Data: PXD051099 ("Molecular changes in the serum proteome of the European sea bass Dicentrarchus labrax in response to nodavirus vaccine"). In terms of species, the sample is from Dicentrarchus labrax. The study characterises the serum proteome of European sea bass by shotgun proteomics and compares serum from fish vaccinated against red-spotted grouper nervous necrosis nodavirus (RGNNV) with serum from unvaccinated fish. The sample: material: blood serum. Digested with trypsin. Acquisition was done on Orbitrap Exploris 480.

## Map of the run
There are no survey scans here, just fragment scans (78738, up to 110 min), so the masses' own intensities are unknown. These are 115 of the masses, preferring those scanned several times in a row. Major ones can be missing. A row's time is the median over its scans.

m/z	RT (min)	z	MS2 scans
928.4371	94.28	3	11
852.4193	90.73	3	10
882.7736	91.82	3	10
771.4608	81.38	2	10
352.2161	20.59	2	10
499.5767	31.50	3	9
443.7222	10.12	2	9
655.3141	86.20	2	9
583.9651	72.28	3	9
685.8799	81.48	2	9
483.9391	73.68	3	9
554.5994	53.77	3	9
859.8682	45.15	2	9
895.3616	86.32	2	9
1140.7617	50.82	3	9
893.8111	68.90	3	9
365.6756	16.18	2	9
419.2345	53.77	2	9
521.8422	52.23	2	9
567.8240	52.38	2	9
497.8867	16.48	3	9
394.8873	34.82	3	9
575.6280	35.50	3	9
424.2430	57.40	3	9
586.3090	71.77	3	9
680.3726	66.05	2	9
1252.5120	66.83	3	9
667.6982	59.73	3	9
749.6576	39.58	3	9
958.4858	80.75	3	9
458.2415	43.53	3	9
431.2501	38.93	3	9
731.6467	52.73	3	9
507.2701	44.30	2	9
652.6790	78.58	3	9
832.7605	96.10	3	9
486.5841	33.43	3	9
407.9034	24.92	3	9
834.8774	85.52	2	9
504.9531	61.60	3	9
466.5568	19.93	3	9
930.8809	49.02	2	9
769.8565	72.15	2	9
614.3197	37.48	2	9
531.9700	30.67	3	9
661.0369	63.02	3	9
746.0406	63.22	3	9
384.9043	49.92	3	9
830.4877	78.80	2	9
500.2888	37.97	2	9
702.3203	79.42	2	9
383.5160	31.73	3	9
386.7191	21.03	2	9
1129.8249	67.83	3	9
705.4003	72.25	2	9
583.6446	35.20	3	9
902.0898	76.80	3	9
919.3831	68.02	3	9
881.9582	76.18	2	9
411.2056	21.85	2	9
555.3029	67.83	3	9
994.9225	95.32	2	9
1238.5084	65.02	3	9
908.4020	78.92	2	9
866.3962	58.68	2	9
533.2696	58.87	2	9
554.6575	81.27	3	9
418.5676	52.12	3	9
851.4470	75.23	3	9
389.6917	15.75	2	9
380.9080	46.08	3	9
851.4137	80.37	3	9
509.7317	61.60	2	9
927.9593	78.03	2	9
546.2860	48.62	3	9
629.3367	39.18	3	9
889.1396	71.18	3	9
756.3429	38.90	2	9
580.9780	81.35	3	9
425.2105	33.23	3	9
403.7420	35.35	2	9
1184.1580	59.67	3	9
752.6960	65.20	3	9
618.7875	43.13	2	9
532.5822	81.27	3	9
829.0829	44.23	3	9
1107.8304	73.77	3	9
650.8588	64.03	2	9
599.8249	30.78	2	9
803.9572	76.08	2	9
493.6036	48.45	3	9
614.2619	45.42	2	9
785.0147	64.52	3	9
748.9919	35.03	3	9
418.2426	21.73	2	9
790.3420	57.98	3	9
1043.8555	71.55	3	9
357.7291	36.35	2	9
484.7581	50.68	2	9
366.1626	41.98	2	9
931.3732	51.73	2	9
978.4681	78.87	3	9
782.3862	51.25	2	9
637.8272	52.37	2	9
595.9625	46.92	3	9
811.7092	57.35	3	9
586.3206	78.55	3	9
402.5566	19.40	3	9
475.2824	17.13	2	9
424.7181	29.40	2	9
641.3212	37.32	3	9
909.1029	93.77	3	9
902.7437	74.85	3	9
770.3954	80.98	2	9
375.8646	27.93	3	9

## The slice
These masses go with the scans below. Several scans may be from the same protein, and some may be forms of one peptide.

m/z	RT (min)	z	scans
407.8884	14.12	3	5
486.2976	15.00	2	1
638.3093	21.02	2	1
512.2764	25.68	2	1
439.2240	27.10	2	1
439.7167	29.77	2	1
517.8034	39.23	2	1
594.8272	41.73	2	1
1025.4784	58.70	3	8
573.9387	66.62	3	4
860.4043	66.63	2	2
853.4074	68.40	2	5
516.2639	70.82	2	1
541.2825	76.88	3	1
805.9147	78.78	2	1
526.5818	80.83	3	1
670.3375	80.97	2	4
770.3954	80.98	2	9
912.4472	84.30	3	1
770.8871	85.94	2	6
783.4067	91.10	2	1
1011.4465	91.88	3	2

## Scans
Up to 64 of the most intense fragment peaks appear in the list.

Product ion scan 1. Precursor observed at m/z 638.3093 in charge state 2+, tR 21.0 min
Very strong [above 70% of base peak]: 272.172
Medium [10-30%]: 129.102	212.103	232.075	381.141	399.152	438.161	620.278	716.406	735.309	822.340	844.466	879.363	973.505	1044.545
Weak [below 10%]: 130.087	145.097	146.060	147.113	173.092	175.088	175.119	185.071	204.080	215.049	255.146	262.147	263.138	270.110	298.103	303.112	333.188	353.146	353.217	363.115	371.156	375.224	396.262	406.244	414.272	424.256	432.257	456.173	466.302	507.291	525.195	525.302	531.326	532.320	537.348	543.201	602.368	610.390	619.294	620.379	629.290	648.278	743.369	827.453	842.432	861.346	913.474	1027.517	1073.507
Best hit: AC[+57.0215]AEQNAVVASR
Confidence: near certain
Source protein: Hyaluronan and proteoglycan link protein 1 (hapln1a, A0A8C4IX38)
Annotated peaks: 175.119 = y1 | 333.188 = y3 | 432.257 = y4 | 531.326 = y5 | 602.368 = y6 | 716.406 = y7 | 844.466 = y8 | 973.505 = y9 | 1044.545 = y10 | 232.075 = b2 | 303.112 = b3 | 1027.517 = y10-NH3 | 204.080 = a2

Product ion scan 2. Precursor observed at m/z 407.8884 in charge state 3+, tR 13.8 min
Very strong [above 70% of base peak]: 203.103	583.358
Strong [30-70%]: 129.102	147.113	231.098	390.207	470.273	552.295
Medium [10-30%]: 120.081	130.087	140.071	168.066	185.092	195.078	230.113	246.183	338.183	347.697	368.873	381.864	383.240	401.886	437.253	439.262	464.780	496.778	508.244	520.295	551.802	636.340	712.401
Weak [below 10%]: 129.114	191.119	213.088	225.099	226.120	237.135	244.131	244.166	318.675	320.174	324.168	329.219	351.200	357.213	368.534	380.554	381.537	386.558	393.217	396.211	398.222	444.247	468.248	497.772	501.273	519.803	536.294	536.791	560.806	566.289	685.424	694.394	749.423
Best hit: TQN[+0.9840]KIKDM[+15.9949]VK
Confidence: very likely
Other contenders: TQ[+0.9840]NKIKDM[+15.9949]VK (long shot)
Same sequence; the site is what is uncertain.
Source protein: Serpin domain-containing protein (LOC127368456, A0A8C4H2Q1)
Annotated peaks for the first candidate: 147.113 = y1 | 246.183 = y2 | 393.217 = y3 | 508.244 = y4 | 636.340 = y5 | 318.675 = y5^2 | 749.423 = y6 | 439.262 = y7^2 | 496.778 = y8^2 | 560.806 = y9^2 | 230.113 = b2 | 129.102 = y1-H2O | 130.087 = y1-NH3 | 329.219 = y3-CH4SO | 444.247 = y4-CH4SO | 685.424 = y6-CH4SO | 464.780 = y8-CH4SO^2 | 551.802 = y9-H2O^2 | 552.295 = y9-NH3^2 | 213.088 = b2-NH3 | 386.558 = p-CH4SO^3 | 401.886 = p-H2O^3 | 357.213 = int. N[+0.9840]KI

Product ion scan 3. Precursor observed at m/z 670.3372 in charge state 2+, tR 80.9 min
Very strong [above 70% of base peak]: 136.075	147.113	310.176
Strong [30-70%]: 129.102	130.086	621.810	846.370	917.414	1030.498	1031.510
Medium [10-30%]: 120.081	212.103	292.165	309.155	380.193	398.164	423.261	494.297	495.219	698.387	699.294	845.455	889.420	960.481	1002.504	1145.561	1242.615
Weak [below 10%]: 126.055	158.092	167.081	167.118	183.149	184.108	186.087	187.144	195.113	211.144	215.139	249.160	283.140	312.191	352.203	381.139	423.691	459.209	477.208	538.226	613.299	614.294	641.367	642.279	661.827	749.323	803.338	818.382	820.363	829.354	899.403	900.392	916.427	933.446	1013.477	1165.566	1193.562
Best hit: PPNADFGFALYK
Confidence: near certain
Source protein: Serpin domain-containing protein (LOC127368456, A0A8C4H2Q1)
Annotated peaks: 147.113 = y1 | 310.176 = y2 | 423.261 = y3 | 494.297 = y4 | 641.367 = y5 | 698.387 = y6 | 845.455 = y7 | 960.481 = y8 | 1031.510 = y9 | 1145.561 = y10 | 1242.615 = y11 | 621.810 = y11^2 | 195.113 = b2 | 309.155 = b3 | 380.193 = b4 | 495.219 = b5 | 846.370 = b8 | 917.414 = b9 | 1030.498 = b10 | 1193.562 = b11 | 129.102 = y1-H2O | 130.086 = y1-NH3 | 292.165 = y2-H2O | 613.299 = y11-NH3^2 | 477.208 = b5-H2O | 829.354 = b8-NH3 | 899.403 = b9-H2O | 900.392 = b9-NH3 | 1013.477 = b10-NH3 | 167.118 = a2 | 818.382 = a8 | 889.420 = a9 | 1002.504 = a10 | 1165.566 = a11 | 661.827 = p-NH3^2 | 158.092 = int. NA-CO | 184.108 = int. PN-CO | 186.087 = int. NA | 212.103 = int. PN | 283.140 = int. PNA | 398.164 = int. PNAD | 120.081 = imm(F) | 136.075 = imm(Y)

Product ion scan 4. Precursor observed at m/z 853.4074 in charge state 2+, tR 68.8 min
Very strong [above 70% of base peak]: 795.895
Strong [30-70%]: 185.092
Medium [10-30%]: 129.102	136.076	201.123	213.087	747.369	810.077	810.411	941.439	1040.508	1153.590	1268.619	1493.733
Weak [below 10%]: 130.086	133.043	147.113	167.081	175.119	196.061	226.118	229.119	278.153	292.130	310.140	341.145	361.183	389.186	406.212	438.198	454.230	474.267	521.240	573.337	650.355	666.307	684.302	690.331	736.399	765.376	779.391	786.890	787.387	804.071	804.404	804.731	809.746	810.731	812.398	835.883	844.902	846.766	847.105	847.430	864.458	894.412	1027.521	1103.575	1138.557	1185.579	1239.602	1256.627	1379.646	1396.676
Best hit: unassigned

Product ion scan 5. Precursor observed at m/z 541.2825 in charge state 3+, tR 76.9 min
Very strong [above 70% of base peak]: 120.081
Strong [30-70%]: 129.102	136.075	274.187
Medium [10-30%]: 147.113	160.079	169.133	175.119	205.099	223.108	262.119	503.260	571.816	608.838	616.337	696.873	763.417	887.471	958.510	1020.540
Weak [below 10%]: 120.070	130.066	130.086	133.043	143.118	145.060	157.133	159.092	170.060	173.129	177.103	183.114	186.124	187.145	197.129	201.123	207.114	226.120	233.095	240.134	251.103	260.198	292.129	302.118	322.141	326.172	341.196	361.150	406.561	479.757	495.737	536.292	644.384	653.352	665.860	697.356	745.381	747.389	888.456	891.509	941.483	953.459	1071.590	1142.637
Best hit: SGFNPVEKFLNDVR
Confidence: near certain
Source protein: Serpin domain-containing protein (LOC127368456, A0A8C4H2Q1)
Annotated peaks: 175.119 = y1 | 274.187 = y2 | 503.260 = y4 | 616.337 = y5 | 763.417 = y6 | 891.509 = y7 | 1020.540 = y8 | 608.838 = y10^2 | 665.860 = y11^2 | 145.060 = b2 | 292.129 = b3 | 326.172 = int. PVE | 120.081 = imm(F)

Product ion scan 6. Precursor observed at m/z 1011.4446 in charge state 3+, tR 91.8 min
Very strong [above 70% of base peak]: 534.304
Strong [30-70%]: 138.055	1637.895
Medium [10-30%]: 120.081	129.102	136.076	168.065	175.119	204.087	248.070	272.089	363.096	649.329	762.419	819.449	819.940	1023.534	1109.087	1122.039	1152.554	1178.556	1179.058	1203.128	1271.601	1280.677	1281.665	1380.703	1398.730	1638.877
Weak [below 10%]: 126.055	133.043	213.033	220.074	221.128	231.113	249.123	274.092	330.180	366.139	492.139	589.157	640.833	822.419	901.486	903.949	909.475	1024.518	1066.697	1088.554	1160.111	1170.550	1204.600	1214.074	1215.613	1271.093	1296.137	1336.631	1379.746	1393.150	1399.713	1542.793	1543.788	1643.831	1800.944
Best hit: no confident match

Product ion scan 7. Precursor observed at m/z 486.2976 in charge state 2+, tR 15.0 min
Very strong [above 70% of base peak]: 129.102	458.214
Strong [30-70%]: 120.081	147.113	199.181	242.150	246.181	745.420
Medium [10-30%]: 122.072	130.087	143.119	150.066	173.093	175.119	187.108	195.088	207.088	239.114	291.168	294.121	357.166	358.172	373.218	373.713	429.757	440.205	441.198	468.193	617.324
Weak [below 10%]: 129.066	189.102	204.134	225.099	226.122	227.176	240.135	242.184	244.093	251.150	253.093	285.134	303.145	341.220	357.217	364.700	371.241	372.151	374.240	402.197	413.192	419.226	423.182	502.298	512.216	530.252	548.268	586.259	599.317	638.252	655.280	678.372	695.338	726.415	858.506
Best hit: LIKDQQVK
Confidence: near certain
Source protein: VWFA domain-containing protein (col6a1, A0A8P4GLQ6)
Annotated peaks: 147.113 = y1 | 246.181 = y2 | 374.240 = y3 | 502.298 = y4 | 617.324 = y5 | 745.420 = y6 | 373.218 = y6^2 | 858.506 = y7 | 429.757 = y7^2 | 227.176 = b2 | 726.415 = b6 | 129.102 = y1-H2O | 130.087 = y1-NH3 | 357.217 = y3-NH3 | 599.317 = y5-H2O | 364.700 = y6-NH3^2 | 291.168 = b5-NH3^2 | 199.181 = a2 | 372.151 = int. DQQ

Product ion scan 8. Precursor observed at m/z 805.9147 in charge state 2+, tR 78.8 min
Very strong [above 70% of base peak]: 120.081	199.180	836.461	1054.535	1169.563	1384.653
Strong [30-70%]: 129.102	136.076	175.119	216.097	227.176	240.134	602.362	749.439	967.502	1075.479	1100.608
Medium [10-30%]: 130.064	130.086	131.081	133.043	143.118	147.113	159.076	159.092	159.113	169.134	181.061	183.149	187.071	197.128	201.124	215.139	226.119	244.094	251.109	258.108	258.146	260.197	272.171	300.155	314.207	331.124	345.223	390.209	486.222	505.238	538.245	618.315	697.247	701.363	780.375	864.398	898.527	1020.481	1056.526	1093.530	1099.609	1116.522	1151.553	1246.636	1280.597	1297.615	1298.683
Best hit: LLSQDSMSFGSLGIR
Confidence: near certain
Source protein: Hyaluronan and proteoglycan link protein 1 (hapln1a, A0A8C4IX38)
Annotated peaks: 175.119 = y1 | 345.223 = y3 | 602.362 = y6 | 836.461 = y8 | 967.502 = y9 | 1054.535 = y10 | 1169.563 = y11 | 1297.615 = y12 | 1384.653 = y13 | 227.176 = b2 | 314.207 = b3 | 1151.553 = y11-H2O | 1280.597 = y12-NH3 | 199.180 = a2 | 201.124 = int. LS | 216.097 = int. SQ | 240.134 = int. GSL-H2O | 244.094 = int. QD | 258.146 = int. GSL | 331.124 = int. SQD | 120.081 = imm(F)

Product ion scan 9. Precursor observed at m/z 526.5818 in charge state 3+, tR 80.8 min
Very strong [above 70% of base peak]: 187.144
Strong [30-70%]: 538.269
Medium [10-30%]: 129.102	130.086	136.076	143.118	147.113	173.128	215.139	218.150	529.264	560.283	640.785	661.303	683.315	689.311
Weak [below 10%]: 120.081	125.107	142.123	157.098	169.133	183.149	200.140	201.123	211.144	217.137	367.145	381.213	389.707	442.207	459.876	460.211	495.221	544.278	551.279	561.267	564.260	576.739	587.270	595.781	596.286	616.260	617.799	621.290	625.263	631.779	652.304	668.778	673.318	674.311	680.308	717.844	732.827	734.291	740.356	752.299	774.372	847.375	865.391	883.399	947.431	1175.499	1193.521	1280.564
Best hit: not identified

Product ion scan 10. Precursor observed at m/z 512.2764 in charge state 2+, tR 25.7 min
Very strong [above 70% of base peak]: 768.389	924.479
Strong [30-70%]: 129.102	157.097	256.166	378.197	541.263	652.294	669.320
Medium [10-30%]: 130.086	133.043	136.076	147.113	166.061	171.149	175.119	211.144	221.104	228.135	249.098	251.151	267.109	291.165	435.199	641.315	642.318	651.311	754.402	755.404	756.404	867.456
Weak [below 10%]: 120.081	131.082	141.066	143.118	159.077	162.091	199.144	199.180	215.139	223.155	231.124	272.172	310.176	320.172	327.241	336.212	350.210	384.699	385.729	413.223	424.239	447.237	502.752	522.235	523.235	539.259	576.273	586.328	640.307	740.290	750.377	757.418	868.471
Best hit: VGVVQYSGSK
Confidence: near certain
Source protein: VWFA domain-containing protein (col6a1, A0A8P4GLQ6)
Annotated peaks: 147.113 = y1 | 291.165 = y3 | 378.197 = y4 | 541.263 = y5 | 669.320 = y6 | 768.389 = y7 | 384.699 = y7^2 | 867.456 = y8 | 924.479 = y9 | 157.097 = b2 | 256.166 = b3 | 130.086 = y1-NH3 | 651.311 = y6-H2O | 652.294 = y6-NH3 | 750.377 = y7-H2O | 129.102 = a2 | 171.149 = int. VV-CO | 199.144 = int. VV | 228.135 = int. VQ | 136.076 = imm(Y)

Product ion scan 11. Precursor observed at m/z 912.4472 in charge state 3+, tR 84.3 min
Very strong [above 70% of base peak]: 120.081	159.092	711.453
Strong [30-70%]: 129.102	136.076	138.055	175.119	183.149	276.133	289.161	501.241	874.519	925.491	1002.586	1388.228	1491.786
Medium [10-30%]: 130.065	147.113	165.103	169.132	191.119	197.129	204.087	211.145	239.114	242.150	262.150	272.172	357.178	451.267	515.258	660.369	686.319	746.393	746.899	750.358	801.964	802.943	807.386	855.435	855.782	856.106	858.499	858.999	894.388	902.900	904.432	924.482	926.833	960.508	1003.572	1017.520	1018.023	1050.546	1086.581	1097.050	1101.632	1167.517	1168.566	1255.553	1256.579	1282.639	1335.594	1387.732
Best hit: AGLDWC[+57.0215]NAGWLSDSTVQYPITKPR
Confidence: near certain
Source protein: Hyaluronan and proteoglycan link protein 1 (hapln1a, A0A8C4IX38)
Annotated peaks: 175.119 = y1 | 272.172 = y2 | 711.453 = y6 | 874.519 = y7 | 1002.586 = y8 | 1101.632 = y9 | 1491.786 = y13 | 746.393 = y13^2 | 802.943 = y14^2 | 924.482 = y16^2 | 1097.050 = y19^2 | 242.150 = b3 | 357.178 = b4 | 1387.732 = y12-NH3 | 136.076 = imm(Y) | 159.092 = imm(W) | 746.899 = y13^2 13C

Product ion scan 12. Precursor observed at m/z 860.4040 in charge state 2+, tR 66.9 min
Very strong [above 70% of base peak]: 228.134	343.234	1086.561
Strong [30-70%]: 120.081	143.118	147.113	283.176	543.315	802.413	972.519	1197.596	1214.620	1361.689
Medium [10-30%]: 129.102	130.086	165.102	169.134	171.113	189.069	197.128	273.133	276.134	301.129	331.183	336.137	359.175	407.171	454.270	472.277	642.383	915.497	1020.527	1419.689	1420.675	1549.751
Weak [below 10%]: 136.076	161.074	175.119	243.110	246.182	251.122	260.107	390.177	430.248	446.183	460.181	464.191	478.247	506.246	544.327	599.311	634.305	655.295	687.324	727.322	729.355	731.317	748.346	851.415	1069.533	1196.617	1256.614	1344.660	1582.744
Best hit: HYYSGEIFNVDFTK
Confidence: very likely
Source protein: Serpin domain-containing protein (LOC127368456, A0A8C4H2Q1)
Annotated peaks: 147.113 = y1 | 1256.614 = y11 | 1419.689 = y12 | 1582.744 = y13 | 301.129 = b2 | 464.191 = b3 | 129.102 = y1-H2O | 130.086 = y1-NH3 | 446.183 = b3-H2O | 273.133 = a2 | 120.081 = imm(F) | 136.076 = imm(Y)
Likely co-fragmented peptide: AVGMFQNGIC[+57.0215]VAEPVK/2 at m/z 860.43, with 171.113 = b2 | 228.134 = b3 | 246.182 = y2 | 343.234 = y3 | 359.175 = b4 | 472.277 = y4 | 506.246 = b5 | 543.315 = y5 | 634.305 = b6 | 642.383 = y6 | 748.346 = b7 | 802.413 = y7 | 915.497 = y8 | 972.519 = y9 | 1086.561 = y10 | 1214.620 = y11 | 1361.689 = y12 | 1549.751 = y14

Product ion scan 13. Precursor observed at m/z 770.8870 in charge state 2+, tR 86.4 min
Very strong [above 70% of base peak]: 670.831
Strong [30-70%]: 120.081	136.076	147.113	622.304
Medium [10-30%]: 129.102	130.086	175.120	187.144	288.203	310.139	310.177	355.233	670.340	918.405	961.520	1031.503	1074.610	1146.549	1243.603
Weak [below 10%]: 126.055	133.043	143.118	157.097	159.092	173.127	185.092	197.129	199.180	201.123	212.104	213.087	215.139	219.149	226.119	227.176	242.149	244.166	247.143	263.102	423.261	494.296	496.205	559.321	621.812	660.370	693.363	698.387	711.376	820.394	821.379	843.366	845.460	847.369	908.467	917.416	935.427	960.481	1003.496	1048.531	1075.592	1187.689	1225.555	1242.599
Compared with scan 3, the neutral mass is about 201.10 Da heavier. The peaks in common include that scan's y1, y2, y3, y4, y6, y7 and y8.
Best hit: LSPPN[+0.9840]ADFGFALYK
Confidence: near certain
Source protein: Serpin domain-containing protein (LOC127368456, A0A8C4H2Q1)
Annotated peaks: 147.113 = y1 | 310.177 = y2 | 423.261 = y3 | 494.296 = y4 | 698.387 = y6 | 845.460 = y7 | 960.481 = y8 | 1146.549 = y10 | 1243.603 = y11 | 622.304 = y11^2 | 670.831 = y12^2 | 201.123 = b2 | 129.102 = y1-H2O | 130.086 = y1-NH3 | 173.127 = a2 | 157.097 = int. SP-CO | 185.092 = int. SP | 213.087 = int. PN[+0.9840] | 263.102 = int. DF | 310.139 = int. PPN[+0.9840] | 496.205 = int. PPN[+0.9840]AD | 120.081 = imm(F) | 136.076 = imm(Y)

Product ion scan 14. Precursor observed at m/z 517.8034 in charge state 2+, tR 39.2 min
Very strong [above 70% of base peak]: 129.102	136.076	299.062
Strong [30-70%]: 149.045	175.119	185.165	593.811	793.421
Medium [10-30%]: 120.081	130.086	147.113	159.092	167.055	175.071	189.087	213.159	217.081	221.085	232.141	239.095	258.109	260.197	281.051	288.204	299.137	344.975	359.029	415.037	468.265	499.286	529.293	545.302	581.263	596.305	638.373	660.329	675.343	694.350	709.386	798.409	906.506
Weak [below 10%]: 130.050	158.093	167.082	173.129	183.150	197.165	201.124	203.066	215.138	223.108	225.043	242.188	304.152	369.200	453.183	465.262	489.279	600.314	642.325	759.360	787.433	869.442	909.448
Best hit: KLVLFSDGR
Confidence: very likely
Source protein: VWFA domain-containing protein (col6a1, A0A8P4GLQ6)
Annotated peaks: 175.119 = y1 | 232.141 = y2 | 581.263 = y5 | 694.350 = y6 | 793.421 = y7 | 906.506 = y8 | 242.188 = b2 | 158.093 = y1-NH3 | 120.081 = imm(F)
Likely co-fragmented peptide: VLVENEAC[+57.0215]GIVGHR/3 at m/z 518.27, with 213.159 = b2 | 369.200 = y3 | 468.265 = y4 | 638.373 = y6 | 798.409 = y7 | 869.442 = y8

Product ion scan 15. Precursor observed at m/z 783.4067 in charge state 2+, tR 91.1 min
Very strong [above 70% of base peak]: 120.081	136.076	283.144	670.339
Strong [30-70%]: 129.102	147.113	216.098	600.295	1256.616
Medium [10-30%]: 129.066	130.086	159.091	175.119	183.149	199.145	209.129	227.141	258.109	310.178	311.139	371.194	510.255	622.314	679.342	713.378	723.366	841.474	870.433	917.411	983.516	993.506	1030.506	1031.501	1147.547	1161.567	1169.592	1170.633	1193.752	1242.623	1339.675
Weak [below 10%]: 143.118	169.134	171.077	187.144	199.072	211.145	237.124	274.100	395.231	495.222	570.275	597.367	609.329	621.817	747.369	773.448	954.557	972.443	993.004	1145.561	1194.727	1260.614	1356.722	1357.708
Best hit: [+26.0157]-LSPPNADFGFALYK
Confidence: toss-up
Source protein: Serpin domain-containing protein (LOC127368456, A0A8C4H2Q1), if the peptide is right
Annotated peaks: 147.113 = y1 | 310.178 = y2 | 1145.561 = y10 | 1242.623 = y11 | 621.817 = y11^2 | 1339.675 = y12 | 670.339 = y12^2 | 227.141 = b2 | 1256.616 = b12 | 129.102 = y1-H2O | 130.086 = y1-NH3 | 209.129 = b2-H2O | 199.145 = a2 | 495.222 = int. PPNAD | 120.081 = imm(F) | 136.076 = imm(Y) | 622.314 = y11^2 13C

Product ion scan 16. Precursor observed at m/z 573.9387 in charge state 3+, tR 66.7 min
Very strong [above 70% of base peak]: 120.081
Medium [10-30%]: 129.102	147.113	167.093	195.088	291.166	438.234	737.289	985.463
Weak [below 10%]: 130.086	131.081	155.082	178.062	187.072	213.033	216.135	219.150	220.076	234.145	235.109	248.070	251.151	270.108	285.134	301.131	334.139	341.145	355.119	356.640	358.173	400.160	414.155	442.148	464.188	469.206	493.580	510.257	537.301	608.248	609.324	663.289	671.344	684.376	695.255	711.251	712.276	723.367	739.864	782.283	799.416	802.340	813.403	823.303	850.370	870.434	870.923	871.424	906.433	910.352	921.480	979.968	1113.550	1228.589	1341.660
The same neutral mass as scan 12, at another charge and at about the same time. Recurring here: scan 12's b2, b3 and y1.
Best hit: HYYSGEIFNVDFTK
Confidence: near certain
Source protein: Serpin domain-containing protein (LOC127368456, A0A8C4H2Q1)
Annotated peaks: 147.113 = y1 | 510.257 = y4 | 609.324 = y5 | 723.367 = y6 | 870.434 = y7 | 301.131 = b2 | 464.188 = b3 | 608.248 = b5 | 737.289 = b6 | 850.370 = b7 | 663.289 = b11^2 | 129.102 = y1-H2O | 130.086 = y1-NH3 | 120.081 = imm(F)

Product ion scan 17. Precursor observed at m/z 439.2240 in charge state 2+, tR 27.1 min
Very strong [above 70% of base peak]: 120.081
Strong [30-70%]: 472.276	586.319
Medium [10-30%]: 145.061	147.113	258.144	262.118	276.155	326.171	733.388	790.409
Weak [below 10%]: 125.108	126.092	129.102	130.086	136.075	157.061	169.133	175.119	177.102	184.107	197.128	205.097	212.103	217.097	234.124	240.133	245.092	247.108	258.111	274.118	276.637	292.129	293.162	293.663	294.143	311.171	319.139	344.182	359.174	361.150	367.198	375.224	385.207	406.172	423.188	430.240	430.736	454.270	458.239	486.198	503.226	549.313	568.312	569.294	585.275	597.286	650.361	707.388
Compared with scan 5, the neutral mass is about 744.39 Da lighter. The peaks in common include scan 5's b2 and b3. Moved by the same mass, divided by the ion's charge: that scan's y7 to 147.113 (y1 here), y8 to 276.155 (y2 here), y11^2 to 293.663 (y5^2 here).
Best hit: SGFNPVEK
Confidence: near certain
Source protein: Serpin domain-containing protein (LOC127368456, A0A8C4H2Q1)
Annotated peaks: 147.113 = y1 | 276.155 = y2 | 375.224 = y3 | 472.276 = y4 | 586.319 = y5 | 293.663 = y5^2 | 733.388 = y6 | 367.198 = y6^2 | 790.409 = y7 | 145.061 = b2 | 292.129 = b3 | 406.172 = b4 | 503.226 = b5 | 129.102 = y1-H2O | 130.086 = y1-NH3 | 258.144 = y2-H2O | 454.270 = y4-H2O | 568.312 = y5-H2O | 569.294 = y5-NH3 | 274.118 = b3-H2O | 486.198 = b5-NH3 | 169.133 = int. PV-CO | 177.102 = int. GF-CO | 184.107 = int. NP-CO | 197.128 = int. PV | 205.097 = int. GF | 212.103 = int. NP | 234.124 = int. FN-CO | 262.118 = int. FN | 311.171 = int. NPV | 319.139 = int. GFN | 326.171 = int. PVE | 359.174 = int. FNP | 458.239 = int. FNPV | 120.081 = imm(F)

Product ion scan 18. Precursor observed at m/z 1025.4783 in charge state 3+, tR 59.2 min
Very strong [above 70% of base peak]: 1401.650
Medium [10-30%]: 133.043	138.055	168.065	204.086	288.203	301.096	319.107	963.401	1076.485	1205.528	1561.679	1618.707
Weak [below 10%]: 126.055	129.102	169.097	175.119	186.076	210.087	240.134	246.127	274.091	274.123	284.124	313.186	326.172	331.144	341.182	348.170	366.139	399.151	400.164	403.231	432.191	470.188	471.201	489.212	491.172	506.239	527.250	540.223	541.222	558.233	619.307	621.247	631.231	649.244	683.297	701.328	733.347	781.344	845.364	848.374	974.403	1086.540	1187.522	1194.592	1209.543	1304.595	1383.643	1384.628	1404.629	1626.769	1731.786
Best hit: unassigned
Part of the spectrum fits: ASC[+57.0215]LGC[+57.0215]PVEIDDNSEDLR/2 at m/z 1025.45, with 175.119 = y1 | 288.203 = y2 | 319.107 = b3 | 403.231 = y3 | 432.191 = b4 | 489.212 = b5 | 619.307 = y5 | 649.244 = b6 | 733.347 = y6 | 845.364 = b8 | 848.374 = y7 | 963.401 = y8 | 974.403 = b9 | 1076.485 = y9 | 1205.528 = y10 | 1304.595 = y11 | 1401.650 = y12 | 1561.679 = y13 | 1618.707 = y14 | 1731.786 = y15

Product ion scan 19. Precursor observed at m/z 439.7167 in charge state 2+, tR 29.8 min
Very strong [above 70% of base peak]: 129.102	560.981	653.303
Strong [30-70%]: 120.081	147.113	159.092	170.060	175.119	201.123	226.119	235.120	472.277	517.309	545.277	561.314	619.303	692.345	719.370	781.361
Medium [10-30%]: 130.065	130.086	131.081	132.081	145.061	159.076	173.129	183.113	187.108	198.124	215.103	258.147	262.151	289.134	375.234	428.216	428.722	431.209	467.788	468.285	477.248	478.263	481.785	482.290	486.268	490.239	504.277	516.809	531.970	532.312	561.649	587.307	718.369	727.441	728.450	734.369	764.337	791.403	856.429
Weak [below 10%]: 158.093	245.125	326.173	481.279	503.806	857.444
Compared with scan 17, this peptide measures about 0.99 Da heavier. Shared peaks include that scan's b2, y1 and y4. Shifted by that mass: that scan's y5 to 587.307, y6 to 734.369, y7 to 791.403.
Best hit: SGFN[+0.9840]PVEK
Confidence: very likely
Source protein: Serpin domain-containing protein (LOC127368456, A0A8C4H2Q1)
Annotated peaks: 147.113 = y1 | 472.277 = y4 | 587.307 = y5 | 734.369 = y6 | 791.403 = y7 | 145.061 = b2 | 129.102 = y1-H2O | 130.086 = y1-NH3 | 258.147 = y2-H2O | 431.209 = p-NH3^2 | 120.081 = imm(F)

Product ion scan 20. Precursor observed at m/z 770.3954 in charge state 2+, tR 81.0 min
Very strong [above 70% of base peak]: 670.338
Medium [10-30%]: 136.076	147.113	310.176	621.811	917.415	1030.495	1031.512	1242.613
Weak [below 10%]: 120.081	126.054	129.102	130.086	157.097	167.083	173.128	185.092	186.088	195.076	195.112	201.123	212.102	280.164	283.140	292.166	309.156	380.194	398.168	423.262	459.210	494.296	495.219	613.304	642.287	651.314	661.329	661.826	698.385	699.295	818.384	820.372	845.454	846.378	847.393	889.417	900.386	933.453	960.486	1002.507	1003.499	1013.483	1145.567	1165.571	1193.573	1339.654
Relative to scan 13, the neutral mass is about 0.98 Da lighter. The peaks in common include scan 13's b2, y1, y2, y3, y4, y6, y7 and y8. Shifted by that mass, divided by the ion's charge: scan 13's y10 to 1145.567, y11 to 1242.613, y11^2 to 621.811, y12^2 to 670.338.
Best hit: LSPPNADFGFALYK
Confidence: near certain
Source protein: Serpin domain-containing protein (LOC127368456, A0A8C4H2Q1)
Annotated peaks: 147.113 = y1 | 310.176 = y2 | 423.262 = y3 | 494.296 = y4 | 698.385 = y6 | 845.454 = y7 | 960.486 = y8 | 1031.512 = y9 | 1145.567 = y10 | 1242.613 = y11 | 621.811 = y11^2 | 1339.654 = y12 | 670.338 = y12^2 | 201.123 = b2 | 129.102 = y1-H2O | 130.086 = y1-NH3 | 292.166 = y2-H2O | 613.304 = y11-NH3^2 | 661.329 = y12-H2O^2 | 661.826 = y12-NH3^2 | 280.164 = b3-H2O | 173.128 = a2 | 157.097 = int. SP-CO | 167.083 = int. SP-H2O | 185.092 = int. SP | 186.088 = int. NA | 195.112 = int. PP | 212.102 = int. PN | 283.140 = int. PNA | 309.156 = int. PPN | 380.194 = int. PPNA | 398.168 = int. PNAD | 495.219 = int. PPNAD | 642.287 = int. PPNADF | 120.081 = imm(F) | 136.076 = imm(Y)

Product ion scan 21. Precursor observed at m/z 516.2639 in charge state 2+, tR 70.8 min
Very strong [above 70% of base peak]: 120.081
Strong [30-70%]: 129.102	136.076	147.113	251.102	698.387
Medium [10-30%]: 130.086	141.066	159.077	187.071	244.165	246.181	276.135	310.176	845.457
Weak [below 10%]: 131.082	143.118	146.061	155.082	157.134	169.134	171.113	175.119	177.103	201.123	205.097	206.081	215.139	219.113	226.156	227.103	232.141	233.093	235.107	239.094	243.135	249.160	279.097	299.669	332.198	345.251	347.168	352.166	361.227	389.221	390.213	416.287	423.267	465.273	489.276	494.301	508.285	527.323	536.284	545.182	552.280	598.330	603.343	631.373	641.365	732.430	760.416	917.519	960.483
Against scan 3, the neutral mass is about 308.15 Da lighter. Shared peaks include scan 3's y1, y2, y4, y5, y6, y7 and y8. Moved by the same mass: that scan's b5 to 187.071 (b2 here).
Best hit: ADFGFALYK
Confidence: near certain
Source protein: Serpin domain-containing protein (LOC127368456, A0A8C4H2Q1)
Annotated peaks: 147.113 = y1 | 310.176 = y2 | 494.301 = y4 | 641.365 = y5 | 698.387 = y6 | 845.457 = y7 | 960.483 = y8 | 187.071 = b2 | 129.102 = y1-H2O | 130.086 = y1-NH3 | 159.077 = a2 | 177.103 = int. FG-CO | 205.097 = int. FG | 219.113 = int. FA | 276.135 = int. GFA | 332.198 = int. FAL | 352.166 = int. FGF | 389.221 = int. GFAL | 120.081 = imm(F) | 136.076 = imm(Y)

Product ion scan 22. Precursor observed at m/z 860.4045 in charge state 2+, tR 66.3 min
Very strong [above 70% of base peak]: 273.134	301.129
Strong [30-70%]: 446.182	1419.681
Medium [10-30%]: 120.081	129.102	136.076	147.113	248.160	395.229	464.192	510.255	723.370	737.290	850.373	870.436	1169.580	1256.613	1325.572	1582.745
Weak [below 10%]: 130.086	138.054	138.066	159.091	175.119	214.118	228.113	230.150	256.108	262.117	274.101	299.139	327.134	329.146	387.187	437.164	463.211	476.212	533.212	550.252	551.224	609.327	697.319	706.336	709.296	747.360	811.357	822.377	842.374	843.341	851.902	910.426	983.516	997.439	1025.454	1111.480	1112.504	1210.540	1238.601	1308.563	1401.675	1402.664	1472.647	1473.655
Same neutral mass as scan 16, in a different charge state and at about the same time. Shared peaks include scan 16's b3, b6, b7, y1, y4, y5, y6 and y7.
Best hit: HYYSGEIFNVDFTK
Confidence: near certain
Source protein: Serpin domain-containing protein (LOC127368456, A0A8C4H2Q1)
Annotated peaks: 147.113 = y1 | 248.160 = y2 | 395.229 = y3 | 510.255 = y4 | 609.327 = y5 | 723.370 = y6 | 870.436 = y7 | 983.516 = y8 | 1169.580 = y10 | 1256.613 = y11 | 1419.681 = y12 | 1582.745 = y13 | 301.129 = b2 | 464.192 = b3 | 551.224 = b4 | 737.290 = b6 | 850.373 = b7 | 997.439 = b8 | 1111.480 = b9 | 1325.572 = b11 | 1472.647 = b12 | 129.102 = y1-H2O | 130.086 = y1-NH3 | 230.150 = y2-H2O | 706.336 = y6-NH3 | 1238.601 = y11-H2O | 1401.675 = y12-H2O | 446.182 = b3-H2O | 533.212 = b4-H2O | 1308.563 = b11-NH3 | 273.134 = a2 | 709.296 = a6 | 822.377 = a7 | 214.118 = int. NV | 262.117 = int. FN | 274.101 = int. SGE | 299.139 = int. YY-CO | 327.134 = int. YY | 329.146 = int. NVD | 387.187 = int. SGEI | 437.164 = int. YSGE | 476.212 = int. FNVD | 120.081 = imm(F) | 136.076 = imm(Y) | 1473.655 = b12 13C

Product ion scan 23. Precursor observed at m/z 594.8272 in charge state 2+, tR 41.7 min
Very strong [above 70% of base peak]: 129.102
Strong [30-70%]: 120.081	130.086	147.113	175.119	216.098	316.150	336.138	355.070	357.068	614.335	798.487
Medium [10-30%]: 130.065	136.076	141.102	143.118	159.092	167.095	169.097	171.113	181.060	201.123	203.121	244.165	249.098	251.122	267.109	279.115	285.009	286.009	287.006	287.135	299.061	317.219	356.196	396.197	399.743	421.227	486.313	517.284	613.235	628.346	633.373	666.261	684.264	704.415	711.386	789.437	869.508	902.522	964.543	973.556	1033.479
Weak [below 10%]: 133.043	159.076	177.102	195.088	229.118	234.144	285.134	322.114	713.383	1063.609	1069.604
Best hit: SQAITEAVLEK
Confidence: likely
Source protein: VWFA domain-containing protein (col6a1, A0A8P4GLQ6), if the peptide is right
Annotated peaks: 147.113 = y1 | 789.437 = y7 | 902.522 = y8 | 973.556 = y9 | 216.098 = b2 | 287.135 = b3 | 129.102 = y1-H2O | 130.086 = y1-NH3

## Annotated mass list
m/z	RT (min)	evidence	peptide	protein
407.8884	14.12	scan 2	TQN[+0.9840]KIKDM[+15.9949]VK (site uncertain)	Serpin domain-containing protein (A0A8C4H2Q1)
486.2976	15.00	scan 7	LIKDQQVK	col6a1
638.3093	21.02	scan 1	AC[+57.0215]AEQNAVVASR	hapln1a
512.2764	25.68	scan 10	VGVVQYSGSK	col6a1
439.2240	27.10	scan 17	SGFNPVEK	Serpin domain-containing protein (A0A8C4H2Q1)
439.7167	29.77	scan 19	SGFN[+0.9840]PVEK	Serpin domain-containing protein (A0A8C4H2Q1)
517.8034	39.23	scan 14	KLVLFSDGR	col6a1
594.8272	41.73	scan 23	SQAITEAVLEK (uncertain)	col6a1, if the peptide is right
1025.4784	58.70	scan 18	unassigned	-
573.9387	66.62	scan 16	HYYSGEIFNVDFTK	Serpin domain-containing protein (A0A8C4H2Q1)
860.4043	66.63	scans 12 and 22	HYYSGEIFNVDFTK	Serpin domain-containing protein (A0A8C4H2Q1)
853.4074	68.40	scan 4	unassigned	-
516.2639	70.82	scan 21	ADFGFALYK	Serpin domain-containing protein (A0A8C4H2Q1)
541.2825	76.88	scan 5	SGFNPVEKFLNDVR	Serpin domain-containing protein (A0A8C4H2Q1)
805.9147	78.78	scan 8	LLSQDSMSFGSLGIR	hapln1a
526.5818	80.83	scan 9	unassigned	-
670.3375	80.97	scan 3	PPNADFGFALYK	Serpin domain-containing protein (A0A8C4H2Q1)
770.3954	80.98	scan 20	LSPPNADFGFALYK	Serpin domain-containing protein (A0A8C4H2Q1)
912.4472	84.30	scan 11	AGLDWC[+57.0215]NAGWLSDSTVQYPITKPR	hapln1a
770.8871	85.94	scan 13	LSPPN[+0.9840]ADFGFALYK	Serpin domain-containing protein (A0A8C4H2Q1)
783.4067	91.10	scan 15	[+26.0157]-LSPPNADFGFALYK (only a guess)	Serpin domain-containing protein (A0A8C4H2Q1), if the peptide is right
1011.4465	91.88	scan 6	unassigned	-

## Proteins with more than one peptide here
- Scans 1, 8 and 11: 3 peptides of Hyaluronan and proteoglycan link protein 1 (hapln1a, A0A8C4IX38). These scans cover residues 47-61, 169-180 and 189-212 of its 342 residues.
- Scans 2, 3, 5, 12, 13, 16, 17, 19, 20, 21 and 22: 7 peptides of Serpin domain-containing protein (LOC127368456, A0A8C4H2Q1). These scans cover residues 44-57, 139-166 and 182-191 of its 411 residues. Scan 15 may belong here too.
- Scans 7, 10 and 14: 3 peptides of VWFA domain-containing protein (col6a1, A0A8P4GLQ6). These scans cover residues 636-643, 651-660 and 920-928 of its 1009 residues. Scan 23 may belong here too.